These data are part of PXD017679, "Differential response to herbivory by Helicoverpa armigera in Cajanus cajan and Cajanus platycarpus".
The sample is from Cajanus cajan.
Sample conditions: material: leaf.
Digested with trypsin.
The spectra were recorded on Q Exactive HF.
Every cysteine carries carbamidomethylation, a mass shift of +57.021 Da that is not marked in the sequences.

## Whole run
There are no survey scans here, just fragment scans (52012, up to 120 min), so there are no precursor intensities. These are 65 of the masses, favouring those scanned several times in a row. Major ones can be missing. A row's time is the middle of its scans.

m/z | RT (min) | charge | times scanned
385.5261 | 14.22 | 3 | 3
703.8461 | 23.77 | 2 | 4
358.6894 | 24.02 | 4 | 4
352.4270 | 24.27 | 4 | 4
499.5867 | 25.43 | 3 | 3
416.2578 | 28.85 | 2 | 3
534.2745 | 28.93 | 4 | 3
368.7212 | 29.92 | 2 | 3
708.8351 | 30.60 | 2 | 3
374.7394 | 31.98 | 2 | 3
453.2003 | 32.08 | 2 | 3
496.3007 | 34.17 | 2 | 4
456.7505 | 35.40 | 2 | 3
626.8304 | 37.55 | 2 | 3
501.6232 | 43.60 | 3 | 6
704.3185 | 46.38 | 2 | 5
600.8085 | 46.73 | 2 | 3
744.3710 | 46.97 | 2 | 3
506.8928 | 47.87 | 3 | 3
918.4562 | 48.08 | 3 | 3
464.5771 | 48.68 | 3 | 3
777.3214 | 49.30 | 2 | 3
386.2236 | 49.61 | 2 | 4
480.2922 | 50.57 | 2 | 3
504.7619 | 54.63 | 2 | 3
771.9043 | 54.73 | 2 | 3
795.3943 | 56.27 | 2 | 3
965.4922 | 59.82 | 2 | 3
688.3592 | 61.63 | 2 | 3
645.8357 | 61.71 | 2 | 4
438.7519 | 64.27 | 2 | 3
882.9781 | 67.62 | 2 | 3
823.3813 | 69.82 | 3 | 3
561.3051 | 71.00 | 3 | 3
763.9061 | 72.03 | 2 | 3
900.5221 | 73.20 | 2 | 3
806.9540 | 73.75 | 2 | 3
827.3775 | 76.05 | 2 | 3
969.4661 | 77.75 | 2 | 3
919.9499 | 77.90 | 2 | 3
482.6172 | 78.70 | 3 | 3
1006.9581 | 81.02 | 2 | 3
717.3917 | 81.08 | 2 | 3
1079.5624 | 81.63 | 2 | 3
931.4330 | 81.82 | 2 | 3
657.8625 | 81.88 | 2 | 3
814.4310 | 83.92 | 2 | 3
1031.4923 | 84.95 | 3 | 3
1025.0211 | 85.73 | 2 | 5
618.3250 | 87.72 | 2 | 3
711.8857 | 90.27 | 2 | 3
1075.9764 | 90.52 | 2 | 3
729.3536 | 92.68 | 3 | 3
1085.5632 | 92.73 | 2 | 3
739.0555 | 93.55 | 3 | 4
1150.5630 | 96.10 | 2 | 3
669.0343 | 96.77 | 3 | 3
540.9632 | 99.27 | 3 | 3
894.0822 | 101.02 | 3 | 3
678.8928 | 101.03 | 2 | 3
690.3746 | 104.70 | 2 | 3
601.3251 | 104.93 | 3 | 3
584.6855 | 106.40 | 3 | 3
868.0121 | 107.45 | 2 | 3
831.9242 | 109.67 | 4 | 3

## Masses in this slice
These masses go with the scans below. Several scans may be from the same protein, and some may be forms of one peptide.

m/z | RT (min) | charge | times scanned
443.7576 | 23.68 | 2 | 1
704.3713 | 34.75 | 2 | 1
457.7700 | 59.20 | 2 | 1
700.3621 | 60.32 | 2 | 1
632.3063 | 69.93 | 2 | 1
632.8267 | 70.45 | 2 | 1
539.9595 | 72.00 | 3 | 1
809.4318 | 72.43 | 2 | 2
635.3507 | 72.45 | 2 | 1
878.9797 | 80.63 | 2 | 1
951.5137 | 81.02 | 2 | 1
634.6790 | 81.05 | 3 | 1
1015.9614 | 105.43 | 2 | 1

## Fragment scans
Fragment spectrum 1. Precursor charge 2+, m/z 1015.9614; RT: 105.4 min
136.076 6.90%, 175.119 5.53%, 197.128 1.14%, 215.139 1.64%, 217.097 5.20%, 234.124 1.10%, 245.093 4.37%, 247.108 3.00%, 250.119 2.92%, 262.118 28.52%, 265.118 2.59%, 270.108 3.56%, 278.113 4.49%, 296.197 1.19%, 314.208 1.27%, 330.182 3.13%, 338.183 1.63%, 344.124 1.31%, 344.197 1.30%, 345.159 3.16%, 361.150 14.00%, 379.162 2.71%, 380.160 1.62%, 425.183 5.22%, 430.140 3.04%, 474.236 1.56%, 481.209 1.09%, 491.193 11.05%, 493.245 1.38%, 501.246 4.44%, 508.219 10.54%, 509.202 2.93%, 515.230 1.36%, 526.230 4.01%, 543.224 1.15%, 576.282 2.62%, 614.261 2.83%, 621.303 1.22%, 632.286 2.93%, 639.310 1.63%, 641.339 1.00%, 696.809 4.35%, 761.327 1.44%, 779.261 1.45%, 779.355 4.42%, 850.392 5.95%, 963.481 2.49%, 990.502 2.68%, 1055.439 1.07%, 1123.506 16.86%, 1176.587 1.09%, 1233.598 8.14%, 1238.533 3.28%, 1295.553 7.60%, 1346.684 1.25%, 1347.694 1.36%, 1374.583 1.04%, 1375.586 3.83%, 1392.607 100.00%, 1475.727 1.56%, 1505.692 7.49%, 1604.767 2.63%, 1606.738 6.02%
Top hit: FNYTLPGDCLAFMYYR
Confidence: almost certain, 99%
Lower-ranked matches: none found
Source protein: Rubisco accumulation factor 1 C-terminal domain-containing protein (KK1_007210, A0A151U5E2)
Explained peaks: y(11) at 1392.607; b(2) at 262.118; y(8) at 1123.506; int. NYT-18 at 361.150; b(4)-18 at 508.219; y(10) at 1295.553; y(12) at 1505.692; imm. Y at 136.076; y(13) at 1606.738; y(6) at 850.392; y(1) at 175.119; b(3) at 425.183; int. NY at 278.113; y(3) at 501.246; y(5) at 779.355; b(2)-17 at 245.093; y(11)^2+ at 696.809; b(4) at 526.230; y(11)-17 at 1375.586; int. PGD at 270.108; y(9) at 1238.533; int. CLA at 345.159; int. PGDC at 430.140; int. YT-18 at 247.108; y(4) at 632.286; b(4)-17 at 509.202; int. NY-28 at 250.119; int. PGDCLA at 614.261; int. NYT at 379.162; int. YT at 265.118; y(7) at 963.481; int. TL at 215.139; y(2) at 338.183; b(5) at 639.310; b(5)-18 at 621.303; int. PGDCL at 543.224; int. TL-18 at 197.128; a(2) at 234.124

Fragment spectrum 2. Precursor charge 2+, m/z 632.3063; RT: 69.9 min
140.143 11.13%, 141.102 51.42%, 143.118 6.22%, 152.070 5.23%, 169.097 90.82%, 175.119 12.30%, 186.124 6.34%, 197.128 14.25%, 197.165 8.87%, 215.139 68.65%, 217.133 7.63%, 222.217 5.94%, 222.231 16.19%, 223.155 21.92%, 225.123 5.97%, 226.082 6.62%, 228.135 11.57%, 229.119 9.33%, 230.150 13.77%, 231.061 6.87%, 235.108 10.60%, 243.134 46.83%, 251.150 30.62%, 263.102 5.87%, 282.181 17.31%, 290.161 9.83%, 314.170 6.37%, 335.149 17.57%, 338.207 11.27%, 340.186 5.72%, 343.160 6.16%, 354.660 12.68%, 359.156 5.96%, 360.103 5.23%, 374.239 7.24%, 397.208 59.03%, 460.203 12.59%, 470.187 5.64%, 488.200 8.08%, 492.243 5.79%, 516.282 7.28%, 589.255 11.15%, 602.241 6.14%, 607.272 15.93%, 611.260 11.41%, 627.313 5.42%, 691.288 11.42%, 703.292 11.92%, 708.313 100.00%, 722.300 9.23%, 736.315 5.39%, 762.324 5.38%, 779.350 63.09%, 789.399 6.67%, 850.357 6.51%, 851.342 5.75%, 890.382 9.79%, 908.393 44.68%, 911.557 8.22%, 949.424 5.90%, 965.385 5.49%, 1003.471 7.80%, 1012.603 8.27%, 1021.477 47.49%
Top hit: EILEAPFECR
Confidence: almost certain, 99%
Lower-ranked matches: none found
Source protein: Rubisco accumulation factor 1 C-terminal domain-containing protein (KK1_007210, A0A151U5E2)
Explained peaks: y(5) at 708.313; int. AP at 169.097; a(2) at 215.139; y(6) at 779.350; int. AP-28 at 141.102; y(8) at 1021.477; b(2) at 243.134; y(7) at 908.393; y(2) at 335.149; y(5)^2+ at 354.660; y(1) at 175.119; y(5)-17 at 691.288; y(4) at 611.260; b(3)-18 at 338.207; y(7)-18 at 890.382; y(8)-18 at 1003.471; int. LEA at 314.170; b(2)-18 at 225.123; y(6)-17 at 762.324

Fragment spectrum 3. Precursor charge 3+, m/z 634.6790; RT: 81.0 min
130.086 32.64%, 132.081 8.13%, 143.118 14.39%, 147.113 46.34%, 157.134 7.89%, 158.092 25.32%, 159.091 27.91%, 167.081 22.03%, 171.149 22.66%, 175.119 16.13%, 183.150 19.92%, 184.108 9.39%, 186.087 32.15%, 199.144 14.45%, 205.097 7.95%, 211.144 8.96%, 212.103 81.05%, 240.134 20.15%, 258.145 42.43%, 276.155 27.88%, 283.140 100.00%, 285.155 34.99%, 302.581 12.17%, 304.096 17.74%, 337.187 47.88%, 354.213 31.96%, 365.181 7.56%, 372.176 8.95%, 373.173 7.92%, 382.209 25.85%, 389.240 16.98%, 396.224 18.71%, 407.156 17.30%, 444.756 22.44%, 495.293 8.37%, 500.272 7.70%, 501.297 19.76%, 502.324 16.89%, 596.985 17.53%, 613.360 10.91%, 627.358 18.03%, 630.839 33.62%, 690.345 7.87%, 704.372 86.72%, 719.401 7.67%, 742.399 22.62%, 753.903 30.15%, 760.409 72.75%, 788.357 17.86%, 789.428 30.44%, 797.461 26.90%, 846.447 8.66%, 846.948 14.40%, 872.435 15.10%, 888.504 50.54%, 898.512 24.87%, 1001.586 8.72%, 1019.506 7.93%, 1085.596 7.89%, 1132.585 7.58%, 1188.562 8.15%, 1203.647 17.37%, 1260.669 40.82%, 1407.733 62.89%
Top hit: IPNAVFGSDIKEELLEK
Confidence: almost certain, 99%
Lower-ranked matches: none found
Source protein: Germin-like protein (KK1_008344, A0A151TQ40)
Explained peaks: int. PNA at 283.140; y(12)^2+ at 704.372; int. PN at 212.103; y(6) at 760.409; y(12) at 1407.733; y(7) at 888.504; y(1) at 147.113; y(2)-18 at 258.145; y(11) at 1260.669; int. NAV at 285.155; y(11)^2+ at 630.839; y(1)-17 at 130.086; int. NA at 186.087; y(14)^2+ at 789.428; y(13)^2+ at 753.903; y(2) at 276.155; int. PNAV at 382.209; int. NA-28 at 158.092; y(6)-18 at 742.399; y(7)^2+ at 444.756; a(2) at 183.150; y(8)^2+ at 501.297; b(4) at 396.224; y(16)^3+ at 596.985; y(10) at 1203.647; int. FGSD at 407.156; y(3) at 389.240; y(4) at 502.324; y(15)^2+ M+1 at 846.948; y(5)-18 at 613.360; int. PN-28 at 184.108; b(2) at 211.144; int. EEL at 372.176; y(8) at 1001.586; y(15)^2+ at 846.447; b(5) at 495.293; int. FG at 205.097; int. GSDI at 373.173; int. IKEE at 500.272

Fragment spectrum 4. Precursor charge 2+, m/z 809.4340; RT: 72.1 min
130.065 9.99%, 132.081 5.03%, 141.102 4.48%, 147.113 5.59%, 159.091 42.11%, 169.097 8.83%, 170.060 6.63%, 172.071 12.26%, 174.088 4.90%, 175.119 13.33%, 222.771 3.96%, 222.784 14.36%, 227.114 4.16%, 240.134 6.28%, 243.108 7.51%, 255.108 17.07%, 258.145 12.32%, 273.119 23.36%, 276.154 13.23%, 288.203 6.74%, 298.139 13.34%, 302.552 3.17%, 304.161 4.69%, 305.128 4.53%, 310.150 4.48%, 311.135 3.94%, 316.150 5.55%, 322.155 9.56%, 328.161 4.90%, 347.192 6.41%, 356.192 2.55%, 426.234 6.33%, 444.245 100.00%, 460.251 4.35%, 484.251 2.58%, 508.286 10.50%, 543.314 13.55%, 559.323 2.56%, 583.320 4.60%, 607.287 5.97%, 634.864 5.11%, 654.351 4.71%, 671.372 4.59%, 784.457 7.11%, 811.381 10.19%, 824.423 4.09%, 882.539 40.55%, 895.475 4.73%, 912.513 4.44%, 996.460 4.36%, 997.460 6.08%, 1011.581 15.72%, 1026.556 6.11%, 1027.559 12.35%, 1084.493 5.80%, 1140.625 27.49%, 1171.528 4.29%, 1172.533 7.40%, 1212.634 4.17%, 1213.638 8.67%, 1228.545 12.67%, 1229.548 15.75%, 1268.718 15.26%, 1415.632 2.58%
Top hit: WYKEEPILVVADR
Confidence: almost certain, 99%
Lower-ranked matches: none found
Source protein: Rubisco accumulation factor 1 C-terminal domain-containing protein (KK1_007210, A0A151U5E2)
Explained peaks: imm. W at 159.091; y(8) at 882.539; y(10) at 1140.625; y(2)-17 at 273.119; y(9) at 1011.581; y(11) at 1268.718; y(1) at 175.119; a(2) at 322.155; b(4) at 607.287; y(11)^2+ at 634.864; y(4) at 460.251; y(5) at 559.323

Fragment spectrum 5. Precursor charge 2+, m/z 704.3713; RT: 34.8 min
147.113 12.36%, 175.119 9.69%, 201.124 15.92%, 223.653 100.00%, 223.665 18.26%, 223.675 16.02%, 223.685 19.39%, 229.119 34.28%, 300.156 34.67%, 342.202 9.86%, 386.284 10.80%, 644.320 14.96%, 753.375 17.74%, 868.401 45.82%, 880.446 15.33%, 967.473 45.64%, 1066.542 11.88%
Top hit: EVIVVDQQGHQR
Confidence: almost certain, 99%
Lower-ranked matches: none found
Source protein: 3-dehydroquinate synthase (KK1_039040, A0A151RAR0)
Explained peaks: y(7) at 868.401; y(8) at 967.473; b(2) at 229.119; y(6) at 753.375; a(2) at 201.124; y(9) at 1066.542; b(3) at 342.202; y(1) at 175.119

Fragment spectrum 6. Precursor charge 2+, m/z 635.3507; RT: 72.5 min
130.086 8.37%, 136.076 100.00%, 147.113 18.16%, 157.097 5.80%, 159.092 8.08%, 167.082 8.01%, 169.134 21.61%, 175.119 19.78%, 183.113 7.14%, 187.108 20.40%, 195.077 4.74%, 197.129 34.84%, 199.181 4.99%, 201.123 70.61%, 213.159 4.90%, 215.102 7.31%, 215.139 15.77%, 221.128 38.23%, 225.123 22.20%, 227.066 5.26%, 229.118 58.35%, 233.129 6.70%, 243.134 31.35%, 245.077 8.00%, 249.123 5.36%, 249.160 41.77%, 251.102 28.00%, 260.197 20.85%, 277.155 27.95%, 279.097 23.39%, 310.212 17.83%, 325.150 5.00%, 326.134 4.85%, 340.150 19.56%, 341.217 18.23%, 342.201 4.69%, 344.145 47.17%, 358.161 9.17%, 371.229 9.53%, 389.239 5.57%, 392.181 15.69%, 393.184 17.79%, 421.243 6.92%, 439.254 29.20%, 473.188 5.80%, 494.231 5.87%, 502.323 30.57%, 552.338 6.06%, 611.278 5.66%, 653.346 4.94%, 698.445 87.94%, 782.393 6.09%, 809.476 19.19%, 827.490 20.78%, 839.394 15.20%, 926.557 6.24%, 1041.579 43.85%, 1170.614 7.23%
Top hit: VEDVEPVLELK
Confidence: almost certain, 99%
Lower-ranked matches: none found
Source protein: 3-dehydroquinate synthase (KK1_039040, A0A151RAR0)
Explained peaks: y(6) at 698.445; a(2) at 201.123; b(2) at 229.118; b(3) at 344.145; y(9) at 1041.579; int. PV at 197.129; int. LE at 243.134; y(4) at 502.323; int. EPVL at 439.254; int. LE-18 at 225.123; int. PV-28 at 169.134; y(2) at 260.197; y(7) at 827.490; int. DV-28 at 187.108; y(7)-18 at 809.476; y(1) at 147.113; int. PVL at 310.212; int. LE-28 at 215.139; y(3)-18 at 371.229; y(1)-17 at 130.086; int. ED at 245.077; int. DV at 215.102; y(8) at 926.557; int. PVLEL at 552.338; int. EDVE at 473.188; y(3) at 389.239; int. ED-18 at 227.066; int. VL at 213.159; b(3)-18 at 326.134; int. VLE at 342.201

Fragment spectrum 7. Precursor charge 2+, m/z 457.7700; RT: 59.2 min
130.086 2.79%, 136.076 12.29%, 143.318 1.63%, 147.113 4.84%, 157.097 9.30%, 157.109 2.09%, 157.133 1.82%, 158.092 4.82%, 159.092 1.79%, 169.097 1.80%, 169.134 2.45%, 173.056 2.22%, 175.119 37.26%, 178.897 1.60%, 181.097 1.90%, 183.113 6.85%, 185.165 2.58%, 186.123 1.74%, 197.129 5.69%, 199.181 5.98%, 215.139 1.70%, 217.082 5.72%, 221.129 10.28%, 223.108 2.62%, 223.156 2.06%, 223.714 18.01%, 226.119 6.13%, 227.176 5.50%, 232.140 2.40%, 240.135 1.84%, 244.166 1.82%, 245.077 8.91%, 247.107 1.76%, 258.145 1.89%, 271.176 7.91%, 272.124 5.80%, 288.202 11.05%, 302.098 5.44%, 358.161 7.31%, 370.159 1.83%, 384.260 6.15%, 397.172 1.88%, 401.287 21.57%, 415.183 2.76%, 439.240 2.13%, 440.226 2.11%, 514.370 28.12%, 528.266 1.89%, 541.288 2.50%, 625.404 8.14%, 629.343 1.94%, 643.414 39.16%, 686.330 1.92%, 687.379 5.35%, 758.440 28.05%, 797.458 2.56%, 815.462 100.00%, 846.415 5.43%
Top hit: VGDEILLR
Confidence: almost certain, 99%
Lower-ranked matches: none found
Source protein: 3-dehydroquinate synthase (KK1_039040, A0A151RAR0)
Explained peaks: y(7) at 815.462; y(5) at 643.414; y(1) at 175.119; y(4) at 514.370; y(6) at 758.440; y(3) at 401.287; y(2) at 288.202; b(2) at 157.097; int. DE at 245.077; y(5)-18 at 625.404; y(2)-17 at 271.176; int. DEI at 358.161; y(3)-17 at 384.260; int. IL-28 at 199.181; b(3) at 272.124; int. DE-28 at 217.082; int. IL at 227.176; int. GDE at 302.098; y(1)-17 at 158.092; int. GDEI at 415.183; y(7)-18 at 797.458; int. GD at 173.056; y(1)-18 at 157.109

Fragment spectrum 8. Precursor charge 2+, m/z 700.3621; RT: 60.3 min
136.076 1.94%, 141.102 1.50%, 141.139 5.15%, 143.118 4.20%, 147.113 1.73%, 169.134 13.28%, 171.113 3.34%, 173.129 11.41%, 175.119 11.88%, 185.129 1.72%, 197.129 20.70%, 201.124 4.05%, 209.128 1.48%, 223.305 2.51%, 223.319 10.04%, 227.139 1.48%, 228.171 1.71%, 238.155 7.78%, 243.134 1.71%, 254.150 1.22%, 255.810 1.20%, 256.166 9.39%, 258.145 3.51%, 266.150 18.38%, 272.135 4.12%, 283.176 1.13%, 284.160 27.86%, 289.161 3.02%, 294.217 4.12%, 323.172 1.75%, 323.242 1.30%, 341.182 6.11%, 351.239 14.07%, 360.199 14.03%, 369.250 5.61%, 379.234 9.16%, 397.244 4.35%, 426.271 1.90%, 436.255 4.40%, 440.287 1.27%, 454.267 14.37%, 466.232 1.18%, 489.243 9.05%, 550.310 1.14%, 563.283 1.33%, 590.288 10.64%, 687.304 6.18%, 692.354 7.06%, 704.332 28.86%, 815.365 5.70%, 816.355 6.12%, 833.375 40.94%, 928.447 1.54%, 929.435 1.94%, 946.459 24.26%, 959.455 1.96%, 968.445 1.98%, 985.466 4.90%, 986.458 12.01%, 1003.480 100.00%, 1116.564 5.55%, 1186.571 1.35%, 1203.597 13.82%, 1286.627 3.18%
Top hit: no peptide assigned

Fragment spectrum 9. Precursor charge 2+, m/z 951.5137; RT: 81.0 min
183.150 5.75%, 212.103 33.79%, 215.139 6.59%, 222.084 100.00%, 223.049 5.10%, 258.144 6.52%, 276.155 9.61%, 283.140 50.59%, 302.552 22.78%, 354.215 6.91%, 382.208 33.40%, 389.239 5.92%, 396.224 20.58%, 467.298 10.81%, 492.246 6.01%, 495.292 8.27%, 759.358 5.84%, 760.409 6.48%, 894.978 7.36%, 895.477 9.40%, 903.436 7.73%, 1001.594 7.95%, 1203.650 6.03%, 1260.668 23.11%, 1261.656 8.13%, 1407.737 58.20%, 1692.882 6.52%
The same neutral mass as scan 3, at another charge and at about the same time. Recurring here: that scan's b(5), y(2), y(3), y(6), y(8), y(10), y(11) and y(12).
Top hit: IPNAVFGSDIKEELLEK
Confidence: almost certain, 99%
Lower-ranked matches: none found
Source protein: Germin-like protein (KK1_008344, A0A151TQ40)
Explained peaks: y(12) at 1407.737; int. PNA at 283.140; int. PNAV at 382.208; y(11) at 1260.668; b(4) at 396.224; a(5) at 467.298; y(2) at 276.155; y(16)^2+ M+1 at 895.477; b(5) at 495.292; y(8) at 1001.594; y(16)^2+ at 894.978; y(2)-18 at 258.144; y(6) at 760.409; y(10) at 1203.650; y(3) at 389.239; a(2) at 183.150

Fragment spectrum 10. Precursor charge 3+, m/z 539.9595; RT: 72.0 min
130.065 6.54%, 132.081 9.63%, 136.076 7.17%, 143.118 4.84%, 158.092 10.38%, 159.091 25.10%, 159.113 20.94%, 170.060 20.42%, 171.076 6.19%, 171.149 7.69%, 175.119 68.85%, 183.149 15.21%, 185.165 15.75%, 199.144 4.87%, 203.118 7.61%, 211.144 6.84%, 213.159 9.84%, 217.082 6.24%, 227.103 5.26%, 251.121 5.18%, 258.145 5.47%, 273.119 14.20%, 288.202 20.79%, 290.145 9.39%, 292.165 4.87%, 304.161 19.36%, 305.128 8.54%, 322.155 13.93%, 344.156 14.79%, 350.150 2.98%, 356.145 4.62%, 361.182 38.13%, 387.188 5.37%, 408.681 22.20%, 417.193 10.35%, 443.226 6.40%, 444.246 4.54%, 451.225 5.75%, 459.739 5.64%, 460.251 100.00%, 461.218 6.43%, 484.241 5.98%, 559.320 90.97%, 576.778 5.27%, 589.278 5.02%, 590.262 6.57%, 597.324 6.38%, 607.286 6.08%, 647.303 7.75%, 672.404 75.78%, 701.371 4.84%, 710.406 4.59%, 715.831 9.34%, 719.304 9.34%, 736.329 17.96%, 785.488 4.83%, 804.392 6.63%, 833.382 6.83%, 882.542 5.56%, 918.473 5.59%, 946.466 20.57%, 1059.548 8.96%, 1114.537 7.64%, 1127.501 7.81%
Same neutral mass as scan 4, in a different charge state and at about the same time. Recurring here: that scan's b(4), y(1), y(4), y(5) and y(8).
Top hit: WYKEEPILVVADR
Confidence: almost certain, 99%
Lower-ranked matches: none found
Source protein: Rubisco accumulation factor 1 C-terminal domain-containing protein (KK1_007210, A0A151U5E2)
Explained peaks: y(4) at 460.251; y(5) at 559.320; y(6) at 672.404; y(1) at 175.119; y(3) at 361.182; imm. W at 159.091; b(6)-17^2+ at 408.681; b(7) at 946.466; b(5) at 736.329; int. LV-28 at 185.165; int. PI-28 at 183.149; y(3)-17 at 344.156; y(2)-17 at 273.119; a(2) at 322.155; y(1)-17 at 158.092; b(6)^2+ at 417.193; int. LV at 213.159; y(2) at 290.145; b(5)-17 at 719.304; b(8) at 1059.548; int. VV-28 at 171.149; imm. Y at 136.076; int. PI at 211.144; b(6) at 833.382; b(4)-17 at 590.262; b(3)-17 at 461.218; y(4)-17 at 443.226; b(4) at 607.286; int. KEEP at 484.241; a(7) at 918.473; y(8) at 882.542; int. KE at 258.145; int. KEE at 387.188; int. EP at 227.103; b(4)-18 at 589.278; int. VV at 199.144; int. YK at 292.165; y(7) at 785.488; int. EEP at 356.145; b(2) at 350.150

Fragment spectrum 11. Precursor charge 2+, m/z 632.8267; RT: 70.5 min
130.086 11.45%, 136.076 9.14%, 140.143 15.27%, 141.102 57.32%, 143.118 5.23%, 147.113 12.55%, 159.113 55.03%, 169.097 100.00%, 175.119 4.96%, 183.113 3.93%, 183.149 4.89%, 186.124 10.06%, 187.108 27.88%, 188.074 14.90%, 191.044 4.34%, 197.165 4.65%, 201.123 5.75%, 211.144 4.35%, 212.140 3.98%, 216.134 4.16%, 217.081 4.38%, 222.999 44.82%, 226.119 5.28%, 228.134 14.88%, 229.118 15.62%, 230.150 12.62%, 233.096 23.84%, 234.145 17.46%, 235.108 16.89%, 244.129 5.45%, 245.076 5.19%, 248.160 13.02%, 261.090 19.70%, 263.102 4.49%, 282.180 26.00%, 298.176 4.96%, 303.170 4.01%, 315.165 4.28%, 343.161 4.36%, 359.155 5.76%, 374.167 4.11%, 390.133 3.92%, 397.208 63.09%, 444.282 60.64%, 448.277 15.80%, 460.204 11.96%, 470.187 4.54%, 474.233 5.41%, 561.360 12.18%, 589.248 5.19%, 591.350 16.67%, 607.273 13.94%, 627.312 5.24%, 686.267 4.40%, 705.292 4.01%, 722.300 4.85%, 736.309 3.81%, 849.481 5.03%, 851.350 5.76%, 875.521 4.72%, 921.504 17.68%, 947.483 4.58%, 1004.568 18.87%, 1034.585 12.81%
Top hit: MEESNLLSLTK
Confidence: almost certain, 99%
Lower-ranked matches: none found
Source protein: 3-dehydroquinate synthase (KK1_039040, A0A151RAR0)
Explained peaks: a(2) at 233.096; b(2) at 261.090; y(9) at 1004.568; y(4) at 448.277; y(2) at 248.160; y(2)-18 at 230.150; y(1) at 147.113; y(5) at 561.360; y(1)-17 at 130.086; y(8) at 875.521; b(3) at 390.133

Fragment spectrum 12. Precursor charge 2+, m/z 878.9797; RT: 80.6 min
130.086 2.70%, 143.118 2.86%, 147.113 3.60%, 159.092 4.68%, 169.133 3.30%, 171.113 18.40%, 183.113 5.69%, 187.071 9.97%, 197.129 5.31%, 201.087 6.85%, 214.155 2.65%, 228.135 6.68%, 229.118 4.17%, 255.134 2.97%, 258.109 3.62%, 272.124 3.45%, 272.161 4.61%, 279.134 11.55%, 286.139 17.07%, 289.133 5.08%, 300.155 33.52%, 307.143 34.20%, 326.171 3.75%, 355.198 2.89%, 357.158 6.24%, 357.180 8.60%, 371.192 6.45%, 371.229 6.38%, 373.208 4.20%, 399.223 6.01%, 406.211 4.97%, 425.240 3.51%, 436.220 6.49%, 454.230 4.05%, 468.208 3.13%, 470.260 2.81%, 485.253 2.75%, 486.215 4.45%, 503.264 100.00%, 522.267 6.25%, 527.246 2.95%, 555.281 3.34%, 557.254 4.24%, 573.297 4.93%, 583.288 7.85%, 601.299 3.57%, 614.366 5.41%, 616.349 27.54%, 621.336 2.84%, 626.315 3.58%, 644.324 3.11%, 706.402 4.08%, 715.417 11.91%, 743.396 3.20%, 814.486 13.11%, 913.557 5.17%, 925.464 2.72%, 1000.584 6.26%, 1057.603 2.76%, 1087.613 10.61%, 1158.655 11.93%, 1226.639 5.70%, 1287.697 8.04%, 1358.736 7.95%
Top hit: IGEVAEASSVVVLPVCK
Confidence: almost certain, 99%
Lower-ranked matches: none found
Source protein: Rubisco accumulation factor 1 C-terminal domain-containing protein (KK1_007210, A0A151U5E2)
Explained peaks: y(4) at 503.264; y(2) at 307.143; b(3) at 300.155; y(5) at 616.349; b(2) at 171.113; int. GEV at 286.139; y(7) at 814.486; y(11) at 1158.655; y(6) at 715.417; y(10) at 1087.613; int. GE at 187.071; y(12) at 1287.697; y(13) at 1358.736; int. AE at 201.087; int. VAEA at 371.192; a(4) at 371.229; y(9) at 1000.584; int. PVC at 357.158; b(4) at 399.223; int. PV at 197.129; y(8) at 913.557; y(2)-18 at 289.133; y(3) at 406.211; a(3) at 272.161; int. SSVV at 373.208; int. EV at 229.118; y(1) at 147.113; int. AEA at 272.124; int. PV-28 at 169.133; a(2) at 143.118; b(5) at 470.260; y(4)-18 at 485.253; b(10)-18 at 925.464; y(1)-17 at 130.086

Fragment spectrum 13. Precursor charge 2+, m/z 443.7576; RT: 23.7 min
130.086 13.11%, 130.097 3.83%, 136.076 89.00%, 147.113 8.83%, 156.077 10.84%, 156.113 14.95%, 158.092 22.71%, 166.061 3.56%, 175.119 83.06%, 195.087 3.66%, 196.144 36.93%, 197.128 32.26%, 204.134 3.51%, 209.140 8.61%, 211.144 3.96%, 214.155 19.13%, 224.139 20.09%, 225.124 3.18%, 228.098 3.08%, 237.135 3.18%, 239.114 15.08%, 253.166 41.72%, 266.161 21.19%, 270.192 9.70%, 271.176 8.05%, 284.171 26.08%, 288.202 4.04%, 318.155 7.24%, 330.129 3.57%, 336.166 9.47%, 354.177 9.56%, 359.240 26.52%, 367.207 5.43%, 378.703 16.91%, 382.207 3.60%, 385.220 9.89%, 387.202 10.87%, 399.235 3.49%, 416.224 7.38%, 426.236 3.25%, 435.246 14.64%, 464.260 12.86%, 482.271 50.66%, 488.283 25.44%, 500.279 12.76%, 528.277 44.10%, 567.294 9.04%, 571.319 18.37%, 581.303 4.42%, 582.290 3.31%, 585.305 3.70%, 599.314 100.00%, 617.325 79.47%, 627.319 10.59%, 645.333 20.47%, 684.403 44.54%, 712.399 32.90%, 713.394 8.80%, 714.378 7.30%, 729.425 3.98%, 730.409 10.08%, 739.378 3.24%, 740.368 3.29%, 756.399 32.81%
Top hit: LREEAIR
Confidence: highly likely, 85%
Lower-ranked matches: none found
Explained peaks: b(5) at 599.314; y(1) at 175.119; y(5) at 617.325; a(6) at 684.403; b(4) at 528.277; b(2)-17 at 253.166; b(6) at 712.399; y(6)-17 at 756.399; y(3) at 359.240; y(4) at 488.283; y(1)-17 at 158.092; a(5) at 571.319; y(6)-17^2+ at 378.703; precursor-17^2+ at 435.246; a(4) at 500.279; b(2) at 270.192; y(2)-17 at 271.176; b(5)-18 at 581.303; y(2) at 288.202; b(3)-17 at 382.207; int. EEA at 330.129; b(3) at 399.235; b(5)-17 at 582.290

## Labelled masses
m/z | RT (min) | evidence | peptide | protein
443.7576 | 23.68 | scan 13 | LREEAIR | -
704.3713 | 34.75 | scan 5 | EVIVVDQQGHQR | 3-dehydroquinate synthase (A0A151RAR0)
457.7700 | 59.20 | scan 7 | VGDEILLR | 3-dehydroquinate synthase (A0A151RAR0)
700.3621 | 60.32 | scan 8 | unassigned | -
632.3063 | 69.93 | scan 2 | EILEAPFECR | Rubisco accumulation factor 1 C-terminal domain-containing protein (A0A151U5E2)
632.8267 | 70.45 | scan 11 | MEESNLLSLTK | 3-dehydroquinate synthase (A0A151RAR0)
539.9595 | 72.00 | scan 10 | WYKEEPILVVADR | Rubisco accumulation factor 1 C-terminal domain-containing protein (A0A151U5E2)
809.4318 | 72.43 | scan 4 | WYKEEPILVVADR | Rubisco accumulation factor 1 C-terminal domain-containing protein (A0A151U5E2)
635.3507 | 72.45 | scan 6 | VEDVEPVLELK | 3-dehydroquinate synthase (A0A151RAR0)
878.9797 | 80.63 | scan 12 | IGEVAEASSVVVLPVCK | Rubisco accumulation factor 1 C-terminal domain-containing protein (A0A151U5E2)
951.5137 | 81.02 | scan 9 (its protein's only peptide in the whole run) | IPNAVFGSDIKEELLEK | Germin-like protein (A0A151TQ40) (rests on one peptide)
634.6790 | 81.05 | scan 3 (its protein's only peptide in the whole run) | IPNAVFGSDIKEELLEK | Germin-like protein (A0A151TQ40) (rests on one peptide)
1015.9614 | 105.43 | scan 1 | FNYTLPGDCLAFMYYR | Rubisco accumulation factor 1 C-terminal domain-containing protein (A0A151U5E2)

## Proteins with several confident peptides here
- Scans 1, 2, 4, 10 and 12: 4 peptides of Rubisco accumulation factor 1 C-terminal domain-containing protein (KK1_007210, A0A151U5E2). These scans cover residues 16-31, 92-108, 113-122 and 173-185 of its 247 residues.
- Scans 5, 6, 7 and 11: 4 peptides of 3-dehydroquinate synthase (KK1_039040, A0A151RAR0). These scans cover residues 217-227, 234-244, 329-340 and 401-408 of its 427 residues.